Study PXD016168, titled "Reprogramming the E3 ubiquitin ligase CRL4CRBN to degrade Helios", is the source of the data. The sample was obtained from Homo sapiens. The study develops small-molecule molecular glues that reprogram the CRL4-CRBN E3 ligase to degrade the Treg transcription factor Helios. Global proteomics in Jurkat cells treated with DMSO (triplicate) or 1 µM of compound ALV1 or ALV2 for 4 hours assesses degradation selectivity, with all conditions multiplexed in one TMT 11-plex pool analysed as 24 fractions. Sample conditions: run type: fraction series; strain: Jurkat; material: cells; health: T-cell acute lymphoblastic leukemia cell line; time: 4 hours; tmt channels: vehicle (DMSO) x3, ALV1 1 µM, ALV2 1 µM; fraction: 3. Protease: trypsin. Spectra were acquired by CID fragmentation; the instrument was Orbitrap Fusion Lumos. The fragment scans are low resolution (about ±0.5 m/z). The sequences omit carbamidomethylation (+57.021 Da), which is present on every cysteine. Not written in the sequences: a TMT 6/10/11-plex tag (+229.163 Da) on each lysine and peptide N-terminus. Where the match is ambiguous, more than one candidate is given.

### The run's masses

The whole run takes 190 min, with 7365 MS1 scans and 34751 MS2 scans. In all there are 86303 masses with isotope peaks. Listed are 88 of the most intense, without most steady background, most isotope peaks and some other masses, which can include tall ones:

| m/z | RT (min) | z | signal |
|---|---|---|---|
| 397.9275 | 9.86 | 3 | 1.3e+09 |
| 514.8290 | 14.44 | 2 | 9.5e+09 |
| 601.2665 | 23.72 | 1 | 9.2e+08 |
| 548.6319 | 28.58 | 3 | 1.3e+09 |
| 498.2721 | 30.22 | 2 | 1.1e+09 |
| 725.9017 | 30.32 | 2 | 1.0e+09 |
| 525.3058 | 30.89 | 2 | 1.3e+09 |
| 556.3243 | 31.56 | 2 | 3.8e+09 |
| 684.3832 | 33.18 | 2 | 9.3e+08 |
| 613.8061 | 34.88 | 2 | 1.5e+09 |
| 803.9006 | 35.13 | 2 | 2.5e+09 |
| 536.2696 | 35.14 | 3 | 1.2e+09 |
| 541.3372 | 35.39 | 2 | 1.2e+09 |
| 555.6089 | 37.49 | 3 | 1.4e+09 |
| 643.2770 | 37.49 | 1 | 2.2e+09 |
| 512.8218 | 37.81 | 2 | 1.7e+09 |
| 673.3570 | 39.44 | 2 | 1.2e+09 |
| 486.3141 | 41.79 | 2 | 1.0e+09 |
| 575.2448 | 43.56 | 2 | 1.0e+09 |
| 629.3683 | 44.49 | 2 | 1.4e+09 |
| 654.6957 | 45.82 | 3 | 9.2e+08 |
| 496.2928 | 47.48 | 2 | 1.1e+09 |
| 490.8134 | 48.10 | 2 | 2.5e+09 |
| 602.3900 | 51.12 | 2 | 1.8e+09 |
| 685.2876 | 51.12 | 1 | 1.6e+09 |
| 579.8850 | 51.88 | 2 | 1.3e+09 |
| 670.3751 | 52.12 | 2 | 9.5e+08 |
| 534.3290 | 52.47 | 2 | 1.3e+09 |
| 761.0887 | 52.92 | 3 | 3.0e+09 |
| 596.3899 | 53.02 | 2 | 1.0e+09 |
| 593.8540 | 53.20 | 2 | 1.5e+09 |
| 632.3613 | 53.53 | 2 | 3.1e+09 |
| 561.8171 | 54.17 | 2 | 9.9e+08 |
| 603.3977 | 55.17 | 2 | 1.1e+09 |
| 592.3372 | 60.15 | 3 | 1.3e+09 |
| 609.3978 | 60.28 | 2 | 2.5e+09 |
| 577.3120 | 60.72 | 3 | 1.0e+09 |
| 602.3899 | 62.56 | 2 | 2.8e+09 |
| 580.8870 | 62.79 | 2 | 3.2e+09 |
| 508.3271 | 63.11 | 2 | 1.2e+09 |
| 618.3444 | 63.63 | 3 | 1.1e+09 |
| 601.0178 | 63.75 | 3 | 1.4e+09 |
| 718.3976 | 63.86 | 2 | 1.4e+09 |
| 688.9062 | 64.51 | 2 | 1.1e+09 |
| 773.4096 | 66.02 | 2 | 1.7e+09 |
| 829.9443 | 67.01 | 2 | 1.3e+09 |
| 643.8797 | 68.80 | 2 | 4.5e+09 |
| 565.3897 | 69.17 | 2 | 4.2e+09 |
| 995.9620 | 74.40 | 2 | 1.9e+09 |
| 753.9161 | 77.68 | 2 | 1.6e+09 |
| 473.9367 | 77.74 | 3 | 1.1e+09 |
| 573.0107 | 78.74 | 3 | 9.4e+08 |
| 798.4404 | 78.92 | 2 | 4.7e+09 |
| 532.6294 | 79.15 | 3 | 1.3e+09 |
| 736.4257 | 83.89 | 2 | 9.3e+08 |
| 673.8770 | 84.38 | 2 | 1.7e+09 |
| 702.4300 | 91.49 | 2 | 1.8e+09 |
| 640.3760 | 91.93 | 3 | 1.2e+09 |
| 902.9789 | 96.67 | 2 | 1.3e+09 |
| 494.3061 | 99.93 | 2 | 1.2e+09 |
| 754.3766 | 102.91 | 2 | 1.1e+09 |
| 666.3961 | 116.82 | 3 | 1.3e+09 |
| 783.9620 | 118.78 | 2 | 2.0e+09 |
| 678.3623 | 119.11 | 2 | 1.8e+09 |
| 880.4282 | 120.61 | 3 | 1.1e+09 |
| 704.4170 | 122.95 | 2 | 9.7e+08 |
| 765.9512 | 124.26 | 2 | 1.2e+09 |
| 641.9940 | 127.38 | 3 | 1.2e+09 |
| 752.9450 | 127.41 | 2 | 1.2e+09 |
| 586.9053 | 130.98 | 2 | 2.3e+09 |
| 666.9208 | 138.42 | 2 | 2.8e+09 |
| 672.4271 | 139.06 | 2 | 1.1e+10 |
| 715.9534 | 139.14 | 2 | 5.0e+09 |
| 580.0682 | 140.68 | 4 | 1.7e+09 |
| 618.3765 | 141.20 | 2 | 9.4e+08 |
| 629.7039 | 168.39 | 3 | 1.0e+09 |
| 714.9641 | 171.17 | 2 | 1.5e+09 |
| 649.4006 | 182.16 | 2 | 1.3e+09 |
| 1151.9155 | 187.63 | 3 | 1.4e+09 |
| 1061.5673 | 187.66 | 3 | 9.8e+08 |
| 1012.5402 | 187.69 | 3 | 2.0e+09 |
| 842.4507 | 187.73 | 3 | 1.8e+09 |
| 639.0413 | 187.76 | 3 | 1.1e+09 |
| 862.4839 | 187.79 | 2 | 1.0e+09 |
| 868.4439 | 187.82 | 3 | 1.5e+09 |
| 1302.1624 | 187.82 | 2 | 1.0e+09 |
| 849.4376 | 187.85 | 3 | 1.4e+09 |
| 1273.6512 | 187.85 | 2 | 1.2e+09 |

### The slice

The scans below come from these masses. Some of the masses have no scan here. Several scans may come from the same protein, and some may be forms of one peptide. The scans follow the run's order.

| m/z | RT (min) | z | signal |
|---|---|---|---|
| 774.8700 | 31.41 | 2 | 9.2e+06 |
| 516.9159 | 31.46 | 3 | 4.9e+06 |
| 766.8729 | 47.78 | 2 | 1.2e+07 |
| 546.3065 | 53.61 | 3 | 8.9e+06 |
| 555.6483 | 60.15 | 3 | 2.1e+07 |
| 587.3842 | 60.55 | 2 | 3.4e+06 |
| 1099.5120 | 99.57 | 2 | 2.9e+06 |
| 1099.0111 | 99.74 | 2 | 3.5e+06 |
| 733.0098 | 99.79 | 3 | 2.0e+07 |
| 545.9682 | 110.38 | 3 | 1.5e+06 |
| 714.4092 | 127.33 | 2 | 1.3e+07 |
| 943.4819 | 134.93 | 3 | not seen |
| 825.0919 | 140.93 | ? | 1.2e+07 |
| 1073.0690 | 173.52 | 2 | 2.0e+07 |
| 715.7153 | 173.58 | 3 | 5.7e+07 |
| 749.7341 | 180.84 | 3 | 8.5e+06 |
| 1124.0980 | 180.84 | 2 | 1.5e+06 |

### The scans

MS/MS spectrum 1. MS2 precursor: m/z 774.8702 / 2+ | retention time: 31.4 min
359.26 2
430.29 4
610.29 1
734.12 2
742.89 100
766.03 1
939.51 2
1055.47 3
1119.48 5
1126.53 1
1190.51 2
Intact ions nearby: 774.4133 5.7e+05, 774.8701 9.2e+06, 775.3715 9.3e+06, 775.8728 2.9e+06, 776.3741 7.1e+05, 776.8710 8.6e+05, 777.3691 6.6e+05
Annotated peaks: 610.29 y5, 1119.48 y9, 1190.51 y10 +A, 359.26 b1 +E, 430.29 b2 +A, 939.51 b6
Best hit: EAPPWENSSM[Oxidation]R, probability 90%

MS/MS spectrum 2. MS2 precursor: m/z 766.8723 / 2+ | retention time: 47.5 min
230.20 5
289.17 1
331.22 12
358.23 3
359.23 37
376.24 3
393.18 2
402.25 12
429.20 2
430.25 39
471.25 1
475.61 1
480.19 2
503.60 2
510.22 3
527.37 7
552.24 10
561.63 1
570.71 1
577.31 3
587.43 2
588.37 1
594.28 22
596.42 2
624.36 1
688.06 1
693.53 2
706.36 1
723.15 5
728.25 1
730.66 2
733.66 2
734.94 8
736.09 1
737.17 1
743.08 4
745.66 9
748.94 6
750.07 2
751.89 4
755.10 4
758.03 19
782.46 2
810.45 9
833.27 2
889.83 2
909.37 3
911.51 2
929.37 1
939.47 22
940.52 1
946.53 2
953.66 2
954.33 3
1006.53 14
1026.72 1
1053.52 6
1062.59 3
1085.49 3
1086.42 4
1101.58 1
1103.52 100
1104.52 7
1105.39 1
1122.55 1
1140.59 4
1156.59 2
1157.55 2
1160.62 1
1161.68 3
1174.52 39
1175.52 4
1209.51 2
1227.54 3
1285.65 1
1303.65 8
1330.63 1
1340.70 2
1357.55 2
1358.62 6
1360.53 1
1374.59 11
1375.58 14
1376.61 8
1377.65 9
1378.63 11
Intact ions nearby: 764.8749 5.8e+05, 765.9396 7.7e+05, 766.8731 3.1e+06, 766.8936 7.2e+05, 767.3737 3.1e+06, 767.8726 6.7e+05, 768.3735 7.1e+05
Relative to scan 1, the neutral mass is about 16.00 Da lighter. Shared peaks include that scan's b1, b2 and b6. Shifted by that mass: that scan's y5 to 594.28, y9 to 1103.52, y10 to 1174.52.
Annotated peaks: 594.28 y5, 909.37 y7 +WE, 1006.53 y8 +P, 1103.52 y9 +P, 552.24 y9^2, 1174.52 y10 +A, 359.23 b1 +E, 430.25 b2 +A, 527.37 b3 +P, 810.45 b5 +PW, 939.47 b6 +E, 1053.52 b7 +N, 1140.59 b8 +S, 1227.54 b9 +S, 1358.62 b10 +M, 376.24 y3-NH3, 577.31 y5-NH3, 1085.49 y9-H2O, 1086.42 y9-NH3, 1209.51 b9-H2O, 331.22 a1, 402.25 a2, 596.42 a4, 782.46 a5, 911.51 a6, 758.03 prec-H2O^2, 940.52 b6 13C, 1104.52 y9 13C, 1175.52 y10 13C
Best hit: EAPPWENSSMR, probability 99%

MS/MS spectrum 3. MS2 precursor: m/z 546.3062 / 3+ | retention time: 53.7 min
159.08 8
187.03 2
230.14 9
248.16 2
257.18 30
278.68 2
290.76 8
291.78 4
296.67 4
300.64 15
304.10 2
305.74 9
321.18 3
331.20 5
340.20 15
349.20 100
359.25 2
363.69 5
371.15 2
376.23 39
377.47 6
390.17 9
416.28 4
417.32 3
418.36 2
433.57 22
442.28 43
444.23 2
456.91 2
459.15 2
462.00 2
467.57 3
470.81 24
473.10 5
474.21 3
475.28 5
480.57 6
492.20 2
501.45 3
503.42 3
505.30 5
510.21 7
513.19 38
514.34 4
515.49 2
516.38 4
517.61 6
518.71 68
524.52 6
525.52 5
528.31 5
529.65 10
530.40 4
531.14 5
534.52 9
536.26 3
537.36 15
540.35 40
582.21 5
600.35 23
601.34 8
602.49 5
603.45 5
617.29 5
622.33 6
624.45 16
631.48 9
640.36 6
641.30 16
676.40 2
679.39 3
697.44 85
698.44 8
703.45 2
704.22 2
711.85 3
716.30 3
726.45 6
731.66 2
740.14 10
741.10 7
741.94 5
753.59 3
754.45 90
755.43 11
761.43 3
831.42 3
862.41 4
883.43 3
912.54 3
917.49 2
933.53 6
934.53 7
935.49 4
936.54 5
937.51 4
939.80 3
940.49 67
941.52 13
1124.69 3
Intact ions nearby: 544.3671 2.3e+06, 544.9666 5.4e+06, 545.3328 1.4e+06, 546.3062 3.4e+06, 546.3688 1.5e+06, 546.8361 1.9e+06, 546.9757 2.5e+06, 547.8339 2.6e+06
Annotated peaks: 376.23 y1 +K, 513.19 y2 +H, 257.18 y2^2, 600.35 y3 +S, 300.64 y3^2, 697.44 y4 +P, 349.20 y4^2, 883.43 y5 +W, 442.28 y5^2, 624.45 y9^2, 390.17 b1 +C, 641.30 b4 +PPG, 754.45 b5 +I, 940.49 b6 +W, 470.81 b6^2, 631.48 b9^2 +PSH, 359.25 y1-NH3, 679.39 y4-H2O, 540.35 prec-H2O^3, 159.08 imm W, 514.34 y2 13C, 601.34 y3 13C, 698.44 y4 13C, 755.43 b5 13C, 941.52 b6 13C
Best hit: CPPGIWPSHK, probability 99%

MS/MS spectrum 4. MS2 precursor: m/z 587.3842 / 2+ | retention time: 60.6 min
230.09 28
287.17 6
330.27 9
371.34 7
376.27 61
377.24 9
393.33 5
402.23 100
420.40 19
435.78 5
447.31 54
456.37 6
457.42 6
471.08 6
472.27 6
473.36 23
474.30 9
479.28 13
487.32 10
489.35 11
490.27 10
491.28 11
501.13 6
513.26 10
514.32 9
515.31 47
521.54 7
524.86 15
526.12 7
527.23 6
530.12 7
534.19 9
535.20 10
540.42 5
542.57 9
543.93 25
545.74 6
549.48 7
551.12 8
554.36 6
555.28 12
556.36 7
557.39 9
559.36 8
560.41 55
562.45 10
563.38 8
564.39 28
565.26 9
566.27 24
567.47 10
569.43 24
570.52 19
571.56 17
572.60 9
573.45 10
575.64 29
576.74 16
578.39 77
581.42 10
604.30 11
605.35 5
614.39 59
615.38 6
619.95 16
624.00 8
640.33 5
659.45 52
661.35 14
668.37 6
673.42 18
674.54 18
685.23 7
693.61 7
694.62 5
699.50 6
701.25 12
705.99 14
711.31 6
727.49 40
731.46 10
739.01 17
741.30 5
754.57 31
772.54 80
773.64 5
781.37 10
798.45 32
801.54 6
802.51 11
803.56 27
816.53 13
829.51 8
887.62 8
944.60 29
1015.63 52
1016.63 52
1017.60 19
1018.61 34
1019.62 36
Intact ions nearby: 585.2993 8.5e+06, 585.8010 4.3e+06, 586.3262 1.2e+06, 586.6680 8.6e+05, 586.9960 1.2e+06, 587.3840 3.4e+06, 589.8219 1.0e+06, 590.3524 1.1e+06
Annotated peaks: 376.27 y1 +K, 447.31 y2 +A, 560.41 y3 +L, 659.45 y4 +V, 330.27 y4^2, 772.54 y5 +I, 887.62 y6 +D, 287.17 b1 +G, 402.23 b2 +D, 515.31 b3 +I, 614.39 b4 +V, 727.49 b5 +L, 798.45 b6 +A, 487.32 a3, 699.50 a5, 578.39 prec-H2O^2, 377.24 y1 13C, 615.38 b4 13C, 773.64 y5 13C
Best hit: GDIVLAK, probability 85% or GDIVIAK, probability 15%
I/L variants: identical fragment masses.

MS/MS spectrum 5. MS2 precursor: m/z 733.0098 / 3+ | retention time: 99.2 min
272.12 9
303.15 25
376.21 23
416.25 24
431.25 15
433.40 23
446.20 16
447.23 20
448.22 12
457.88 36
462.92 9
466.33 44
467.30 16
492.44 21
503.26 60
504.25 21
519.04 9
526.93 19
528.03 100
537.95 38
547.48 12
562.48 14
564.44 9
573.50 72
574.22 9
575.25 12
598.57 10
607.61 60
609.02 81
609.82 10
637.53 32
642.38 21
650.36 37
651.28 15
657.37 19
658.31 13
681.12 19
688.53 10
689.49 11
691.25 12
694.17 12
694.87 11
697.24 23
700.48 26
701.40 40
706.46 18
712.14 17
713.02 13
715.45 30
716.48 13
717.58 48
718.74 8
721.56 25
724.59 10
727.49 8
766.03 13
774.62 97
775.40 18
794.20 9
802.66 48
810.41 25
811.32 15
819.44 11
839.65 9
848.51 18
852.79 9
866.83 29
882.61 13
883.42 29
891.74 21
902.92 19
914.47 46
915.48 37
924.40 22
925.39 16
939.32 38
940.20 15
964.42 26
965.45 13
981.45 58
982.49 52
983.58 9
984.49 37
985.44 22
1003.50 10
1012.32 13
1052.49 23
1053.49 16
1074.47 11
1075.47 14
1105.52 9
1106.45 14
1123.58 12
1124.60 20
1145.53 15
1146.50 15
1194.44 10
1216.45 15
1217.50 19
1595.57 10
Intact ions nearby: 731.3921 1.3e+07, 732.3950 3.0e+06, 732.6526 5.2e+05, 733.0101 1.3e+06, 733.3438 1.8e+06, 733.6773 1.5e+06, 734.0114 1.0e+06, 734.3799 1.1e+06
Annotated peaks: 303.15 y2 +QR, 416.25 y3 +L, 503.26 y4 +S, 650.36 y5 +F, 810.41 y6 +C, 924.40 y7 +N, 462.92 y7^2, 981.45 y8 +G, 1052.49 y9 +A, 526.93 y9^2, 1123.58 y10 +A, 562.48 y10^2, 642.38 y11^2 +C, 431.25 b2 +NS, 657.37 b4 +PE, 914.47 b6 +AW, 457.88 b6^2, 1074.47 b7 +C, 537.95 b7^2, 1145.53 b8 +A, 573.50 b8^2, 609.02 b9^2 +A, 637.53 b10^2 +G, 774.62 b12^2 +NC, 964.42 y8-NH3, 564.44 b8-H2O^2, 504.25 y4 13C, 651.28 y5 13C, 811.32 y6 13C, 925.39 y7 13C, 965.45 y8-NH3 13C, 1053.49 y9 13C
Best hit: NSPEAWCAAGNCFSLQR, probability 99%

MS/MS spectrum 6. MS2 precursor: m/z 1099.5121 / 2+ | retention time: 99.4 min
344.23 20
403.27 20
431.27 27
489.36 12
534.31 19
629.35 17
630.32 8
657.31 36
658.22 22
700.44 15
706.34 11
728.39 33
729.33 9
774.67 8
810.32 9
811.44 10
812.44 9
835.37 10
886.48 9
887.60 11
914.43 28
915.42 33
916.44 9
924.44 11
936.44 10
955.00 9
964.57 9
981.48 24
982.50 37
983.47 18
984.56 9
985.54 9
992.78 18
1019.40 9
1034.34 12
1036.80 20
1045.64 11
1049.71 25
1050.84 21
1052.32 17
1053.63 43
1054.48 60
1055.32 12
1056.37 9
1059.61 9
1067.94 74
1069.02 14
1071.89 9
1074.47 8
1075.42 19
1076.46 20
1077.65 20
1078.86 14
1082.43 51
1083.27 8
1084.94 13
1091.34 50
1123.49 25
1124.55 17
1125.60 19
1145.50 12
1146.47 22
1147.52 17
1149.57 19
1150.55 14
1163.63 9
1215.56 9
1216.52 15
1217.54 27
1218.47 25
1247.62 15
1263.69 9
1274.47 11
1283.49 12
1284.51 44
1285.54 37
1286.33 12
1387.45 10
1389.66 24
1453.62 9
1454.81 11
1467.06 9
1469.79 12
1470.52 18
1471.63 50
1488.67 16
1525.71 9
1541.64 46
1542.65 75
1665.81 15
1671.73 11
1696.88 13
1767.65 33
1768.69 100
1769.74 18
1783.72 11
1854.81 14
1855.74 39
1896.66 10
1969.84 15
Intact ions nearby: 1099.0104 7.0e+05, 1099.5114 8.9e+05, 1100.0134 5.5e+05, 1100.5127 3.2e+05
Annotated peaks: 810.32 y6, 924.44 y7 +N, 981.48 y8 +G, 1123.49 y10 +AA, 1283.49 y11 +C, 835.37 y14^2 +EAW, 344.23 b1 +N, 431.27 b2 +S, 657.31 b4 +PE, 728.39 b5 +A, 914.43 b6 +W, 1074.47 b7 +C, 1145.50 b8 +A, 1216.52 b9 +A, 403.27 a2, 629.35 a4, 700.44 a5, 886.48 a6, 729.33 b5 13C, 1124.55 y10 13C
Best hit: NSPEAWCAAGNCFSLQR as its M+1 isotope, probability 75% or NSPEAWCAAGNCFSLQ[Deamidated]R, probability 10%
A deamidated peptide is hard to tell from a heavier isotope of the unmodified one.

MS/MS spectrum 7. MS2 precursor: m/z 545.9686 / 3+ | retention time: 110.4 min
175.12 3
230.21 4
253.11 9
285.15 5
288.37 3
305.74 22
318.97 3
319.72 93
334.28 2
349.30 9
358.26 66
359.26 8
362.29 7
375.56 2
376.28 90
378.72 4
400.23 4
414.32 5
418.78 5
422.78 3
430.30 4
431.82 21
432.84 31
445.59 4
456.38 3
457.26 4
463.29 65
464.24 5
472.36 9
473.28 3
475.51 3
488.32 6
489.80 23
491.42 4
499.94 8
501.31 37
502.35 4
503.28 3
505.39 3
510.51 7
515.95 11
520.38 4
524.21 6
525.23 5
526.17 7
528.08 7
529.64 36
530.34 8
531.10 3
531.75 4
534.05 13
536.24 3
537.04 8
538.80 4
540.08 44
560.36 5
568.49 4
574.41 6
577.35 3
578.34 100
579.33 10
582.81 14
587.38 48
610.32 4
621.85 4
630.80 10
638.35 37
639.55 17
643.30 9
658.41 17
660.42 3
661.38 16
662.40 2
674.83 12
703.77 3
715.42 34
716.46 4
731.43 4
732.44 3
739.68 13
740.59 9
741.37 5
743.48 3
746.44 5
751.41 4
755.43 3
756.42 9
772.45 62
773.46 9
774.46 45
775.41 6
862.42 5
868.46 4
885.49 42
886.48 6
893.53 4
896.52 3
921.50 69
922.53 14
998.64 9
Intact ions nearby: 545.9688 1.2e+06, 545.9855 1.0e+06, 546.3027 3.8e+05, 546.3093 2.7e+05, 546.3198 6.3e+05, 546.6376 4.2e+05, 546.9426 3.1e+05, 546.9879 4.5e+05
Annotated peaks: 376.28 y1 +K, 463.29 y2 +S, 578.34 y3 +D, 715.42 y4 +H, 862.42 y5 +F, 431.82 y5^2, 488.32 y6^2 +L, 660.42 y9^2 +WAS, 574.41 b3 +SWA, 661.38 b4 +S, 774.46 b5 +L, 921.50 b6 +F, 529.64 b7^2 +H, 587.38 b8^2 +D, 630.80 b9^2 +S, 560.36 y3-H2O, 643.30 b4-H2O, 756.42 b5-H2O, 358.26 y1-H2O or y4^2, 540.08 prec-H2O^3, 464.24 y2 13C, 579.33 y3 13C, 662.40 b4 13C, 716.46 y4 13C, 775.41 b5 13C, 922.53 b6 13C
Best hit: SWASLFHDSK, probability 99%

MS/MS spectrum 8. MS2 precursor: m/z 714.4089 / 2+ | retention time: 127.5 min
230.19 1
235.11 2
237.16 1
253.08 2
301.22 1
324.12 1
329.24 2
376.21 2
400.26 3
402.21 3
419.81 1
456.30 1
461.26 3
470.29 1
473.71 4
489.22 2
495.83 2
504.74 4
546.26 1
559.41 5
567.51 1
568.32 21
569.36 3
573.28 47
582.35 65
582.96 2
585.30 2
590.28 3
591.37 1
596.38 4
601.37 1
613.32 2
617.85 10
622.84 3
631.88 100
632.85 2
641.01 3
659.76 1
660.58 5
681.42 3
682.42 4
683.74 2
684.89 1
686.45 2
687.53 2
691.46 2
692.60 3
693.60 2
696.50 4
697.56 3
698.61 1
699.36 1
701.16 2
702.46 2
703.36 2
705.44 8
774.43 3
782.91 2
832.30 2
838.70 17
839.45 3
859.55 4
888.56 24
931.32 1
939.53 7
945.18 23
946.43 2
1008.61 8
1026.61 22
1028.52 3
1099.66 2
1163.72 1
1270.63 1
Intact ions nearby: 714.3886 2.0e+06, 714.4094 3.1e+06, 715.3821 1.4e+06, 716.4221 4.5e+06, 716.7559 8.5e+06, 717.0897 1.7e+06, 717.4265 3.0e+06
Annotated peaks: 402.21 y3 +HVF, 590.28 y5 +TS, 1028.52 y9, 400.26 b2 +VA, 596.38 b4 +PV, 838.70 b6 +LE, 939.53 b7 +T, 1026.61 b8 +S, 582.35 b9^2 +H, 631.88 b10^2 +V, 1008.61 b8-H2O, 568.32 a4, 681.42 a5, 705.44 prec-H2O^2, 591.37 y5 13C
Best hit: VAPVLETSHVF, probability 99%

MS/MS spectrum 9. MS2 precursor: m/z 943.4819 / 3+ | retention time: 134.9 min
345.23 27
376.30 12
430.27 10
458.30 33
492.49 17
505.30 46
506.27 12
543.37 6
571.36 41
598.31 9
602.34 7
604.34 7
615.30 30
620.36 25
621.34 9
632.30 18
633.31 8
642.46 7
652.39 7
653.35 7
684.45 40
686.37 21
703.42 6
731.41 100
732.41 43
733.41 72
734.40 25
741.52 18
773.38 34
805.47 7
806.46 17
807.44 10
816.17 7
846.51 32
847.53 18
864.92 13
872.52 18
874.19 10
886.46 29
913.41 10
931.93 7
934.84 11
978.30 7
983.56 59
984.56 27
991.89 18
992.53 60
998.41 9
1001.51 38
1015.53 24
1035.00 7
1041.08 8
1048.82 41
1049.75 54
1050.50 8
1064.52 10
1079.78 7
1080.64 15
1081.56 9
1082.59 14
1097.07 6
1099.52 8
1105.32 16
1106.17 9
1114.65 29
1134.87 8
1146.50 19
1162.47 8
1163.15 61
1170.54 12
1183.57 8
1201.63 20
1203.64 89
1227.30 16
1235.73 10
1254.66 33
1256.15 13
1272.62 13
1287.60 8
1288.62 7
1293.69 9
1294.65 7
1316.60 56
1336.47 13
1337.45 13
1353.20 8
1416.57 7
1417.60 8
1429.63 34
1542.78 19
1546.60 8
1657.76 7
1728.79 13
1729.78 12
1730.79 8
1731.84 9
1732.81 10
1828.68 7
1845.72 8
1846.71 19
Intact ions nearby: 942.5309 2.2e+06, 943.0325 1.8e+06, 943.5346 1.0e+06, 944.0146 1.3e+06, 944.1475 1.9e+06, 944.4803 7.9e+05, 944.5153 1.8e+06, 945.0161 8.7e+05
Annotated peaks: 376.30 y1 +K, 505.30 y2 +E, 620.36 y3 +D, 733.41 y4 +L, 846.51 y5 +I, 983.56 y6 +H, 492.49 y6^2, 1082.59 y7 +V, 642.46 y9^2 +NS, 1049.75 y16^2, 1099.52 y17^2 +V, 1235.73 y19^2 +CL, 632.30 b3 +ECL, 731.41 b4 +V, 1287.60 b9, 1416.57 b10 +E, 773.38 b11^2 +E, 874.19 b13^2 +NS, 1845.72 b14 +V, 1048.82 b16^2 +HI, 1105.32 b17^2 +L, 1162.47 b18^2 +D, 1227.30 b19^2 +E, 602.34 y3-H2O, 1728.79 b13-H2O, 604.34 a3, 703.42 a4, 864.92 y13^2 or b13-H2O^2, 991.89 b15^2 or y15-H2O^2, 506.27 y2 13C, 621.34 y3 13C, 633.31 b3 13C, 732.41 b4 13C, 734.40 y4 13C, 847.53 y5 13C, 984.56 y6 13C, 1288.62 b9 13C, 1417.60 b10 13C, 1729.78 b13-H2O 13C
Best hit: ECLVPLCGEEENSVHILDEK, probability 99%

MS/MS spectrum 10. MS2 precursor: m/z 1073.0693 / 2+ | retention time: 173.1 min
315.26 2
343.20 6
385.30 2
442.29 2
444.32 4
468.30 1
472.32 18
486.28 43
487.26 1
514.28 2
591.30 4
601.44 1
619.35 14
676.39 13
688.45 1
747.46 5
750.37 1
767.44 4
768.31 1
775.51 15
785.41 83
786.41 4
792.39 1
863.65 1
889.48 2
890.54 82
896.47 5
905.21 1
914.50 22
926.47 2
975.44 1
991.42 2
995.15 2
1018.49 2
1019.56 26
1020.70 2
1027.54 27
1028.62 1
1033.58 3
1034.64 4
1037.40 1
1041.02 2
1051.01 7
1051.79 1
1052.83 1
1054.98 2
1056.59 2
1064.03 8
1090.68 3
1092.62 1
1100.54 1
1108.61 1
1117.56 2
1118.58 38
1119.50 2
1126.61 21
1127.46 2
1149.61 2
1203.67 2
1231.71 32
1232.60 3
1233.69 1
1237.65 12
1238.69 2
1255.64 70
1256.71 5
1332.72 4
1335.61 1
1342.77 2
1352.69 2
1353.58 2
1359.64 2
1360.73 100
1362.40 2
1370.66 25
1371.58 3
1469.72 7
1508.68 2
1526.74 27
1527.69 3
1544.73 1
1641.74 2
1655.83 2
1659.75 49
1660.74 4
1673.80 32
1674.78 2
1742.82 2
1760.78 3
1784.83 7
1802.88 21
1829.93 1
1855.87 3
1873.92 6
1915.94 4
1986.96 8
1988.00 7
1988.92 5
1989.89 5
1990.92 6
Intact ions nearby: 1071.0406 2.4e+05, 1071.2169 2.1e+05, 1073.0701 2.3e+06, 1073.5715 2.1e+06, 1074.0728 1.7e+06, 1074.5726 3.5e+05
Annotated peaks: 385.30 y3 +LPR, 486.28 y4 +T, 785.41 y7 +PSD, 914.50 y8 +E, 1027.54 y9 +I, 1126.61 y10 +V, 1255.64 y11 +E, 1370.66 y12 +D, 1469.72 y13 +V, 1526.74 y14 +G, 1673.80 y15 +F, 1802.88 y16 +E, 343.20 b1 +I, 472.32 b2 +E, 619.35 b3 +F, 676.39 b4 +G, 775.51 b5 +V, 890.54 b6 +D, 1019.56 b7 +E, 1118.58 b8 +V, 1231.71 b9 +I, 1360.73 b10 +E, 1659.75 b13 +PSD, 1760.78 b14 +T, 1873.92 b15 +L, 767.44 y7-H2O, 896.47 y8-H2O, 1237.65 y11-H2O, 1784.83 y16-H2O, 1342.77 b10-H2O, 1855.87 b15-H2O, 315.26 a1, 444.32 a2, 591.30 a3, 747.46 a5, 991.42 a7, 1090.68 a8, 1332.72 a10, 1064.03 prec-H2O^2, 487.26 y4 13C, 786.41 y7 13C, 1020.70 b7 13C, 1028.62 y9 13C, 1119.50 b8 13C, 1127.46 y10 13C, 1232.60 b9 13C, 1256.71 y11 13C, 1371.58 y12 13C, 1527.69 y14 13C, 1660.74 b13 13C, 1674.78 y15 13C
Best hit: IEFGVDEVIEPSDTLPR, probability 99%

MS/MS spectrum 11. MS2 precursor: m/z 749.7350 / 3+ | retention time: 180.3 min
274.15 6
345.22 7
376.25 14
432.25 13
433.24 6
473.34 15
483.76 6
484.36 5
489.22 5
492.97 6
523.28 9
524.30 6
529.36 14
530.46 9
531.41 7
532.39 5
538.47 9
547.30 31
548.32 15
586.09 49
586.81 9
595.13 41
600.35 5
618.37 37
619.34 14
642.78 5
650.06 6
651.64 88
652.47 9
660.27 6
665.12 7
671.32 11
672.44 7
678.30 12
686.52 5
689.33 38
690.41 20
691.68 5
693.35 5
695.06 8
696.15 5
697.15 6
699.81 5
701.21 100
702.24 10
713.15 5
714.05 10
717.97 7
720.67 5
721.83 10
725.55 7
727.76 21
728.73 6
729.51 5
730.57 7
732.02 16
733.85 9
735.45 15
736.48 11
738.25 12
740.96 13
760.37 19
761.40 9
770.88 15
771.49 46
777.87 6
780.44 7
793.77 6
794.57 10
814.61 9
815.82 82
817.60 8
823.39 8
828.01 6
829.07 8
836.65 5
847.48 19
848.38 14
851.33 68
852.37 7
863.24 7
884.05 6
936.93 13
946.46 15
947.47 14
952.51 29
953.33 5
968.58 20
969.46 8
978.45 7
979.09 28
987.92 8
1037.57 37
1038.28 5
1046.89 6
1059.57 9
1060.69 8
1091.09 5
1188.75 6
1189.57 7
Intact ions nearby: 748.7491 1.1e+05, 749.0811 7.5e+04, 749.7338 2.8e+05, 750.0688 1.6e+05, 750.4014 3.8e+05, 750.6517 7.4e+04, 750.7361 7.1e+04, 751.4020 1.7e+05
Annotated peaks: 274.15 y2 +VR, 345.22 y3 +A, 432.25 y4 +S, 547.30 y5 +D, 618.37 y6 +A, 689.33 y7 +A, 760.37 y8 +A, 847.48 y9 +S, 946.46 y10 +V, 1059.57 y11 +I, 586.81 y12^2 +L, 651.64 b10^2, 815.82 b14^2, 851.33 b15^2 +A, 600.35 y6-H2O, 671.32 y7-H2O, 735.45 b12-H2O^2, 770.88 b13-H2O^2, 701.21 b11^2 or b5, 548.32 y5 13C, 619.34 y6 13C, 690.41 y7 13C, 761.40 y8 13C
Best hit: TSDPALCTLIVSAAADSAVR, probability 99%

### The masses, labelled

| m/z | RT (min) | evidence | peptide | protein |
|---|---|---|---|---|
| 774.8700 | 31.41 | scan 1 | EAPPWENSSM[Oxidation]R | GAK |
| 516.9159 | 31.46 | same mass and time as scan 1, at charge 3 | EAPPWENSSM[Oxidation]R | GAK |
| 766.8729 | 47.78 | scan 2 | EAPPWENSSMR | GAK |
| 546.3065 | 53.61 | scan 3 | CPPGIWPSHK | GAK |
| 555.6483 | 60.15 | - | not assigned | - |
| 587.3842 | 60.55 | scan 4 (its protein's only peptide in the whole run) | GDIVLAK | EXOSC1 (or a close relative) (rests on one peptide) |
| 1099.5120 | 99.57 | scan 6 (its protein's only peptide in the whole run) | NSPEAWCAAGNCFSLQR as its M+1 isotope (uncertain) | CDC27 (rests on one peptide) |
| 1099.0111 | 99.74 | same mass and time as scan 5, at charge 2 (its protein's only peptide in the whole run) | NSPEAWCAAGNCFSLQR | CDC27 (rests on one peptide) |
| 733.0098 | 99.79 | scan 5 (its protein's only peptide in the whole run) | NSPEAWCAAGNCFSLQR | CDC27 (rests on one peptide) |
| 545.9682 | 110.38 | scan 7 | SWASLFHDSK | USP10 |
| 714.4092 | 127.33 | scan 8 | VAPVLETSHVF | ELP2 |
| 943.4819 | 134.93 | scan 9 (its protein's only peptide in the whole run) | ECLVPLCGEEENSVHILDEK | FANCB (rests on one peptide) |
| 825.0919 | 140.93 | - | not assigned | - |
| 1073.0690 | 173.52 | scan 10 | IEFGVDEVIEPSDTLPR | USP10 |
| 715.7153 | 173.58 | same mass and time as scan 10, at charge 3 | IEFGVDEVIEPSDTLPR | USP10 |
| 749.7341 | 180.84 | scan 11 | TSDPALCTLIVSAAADSAVR | ELP2 |
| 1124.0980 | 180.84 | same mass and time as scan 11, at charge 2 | TSDPALCTLIVSAAADSAVR | ELP2 |

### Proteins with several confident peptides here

- Scans 1, 2 and 3: 2 peptides of Cyclin-G-associated kinase (GAK, O14976). These scans cover residues 544-553 and 718-728 of its 1311 residues.
- Scans 7 and 10: 2 peptides of Ubiquitin carboxyl-terminal hydrolase 10 (USP10, Q14694). These scans cover residues 57-73 and 341-350 of its 798 residues.
- Scans 8 and 11: 2 peptides of Elongator complex protein 2 (ELP2, Q6IA86). These scans cover residues 2-12 and 121-140 of its 826 residues.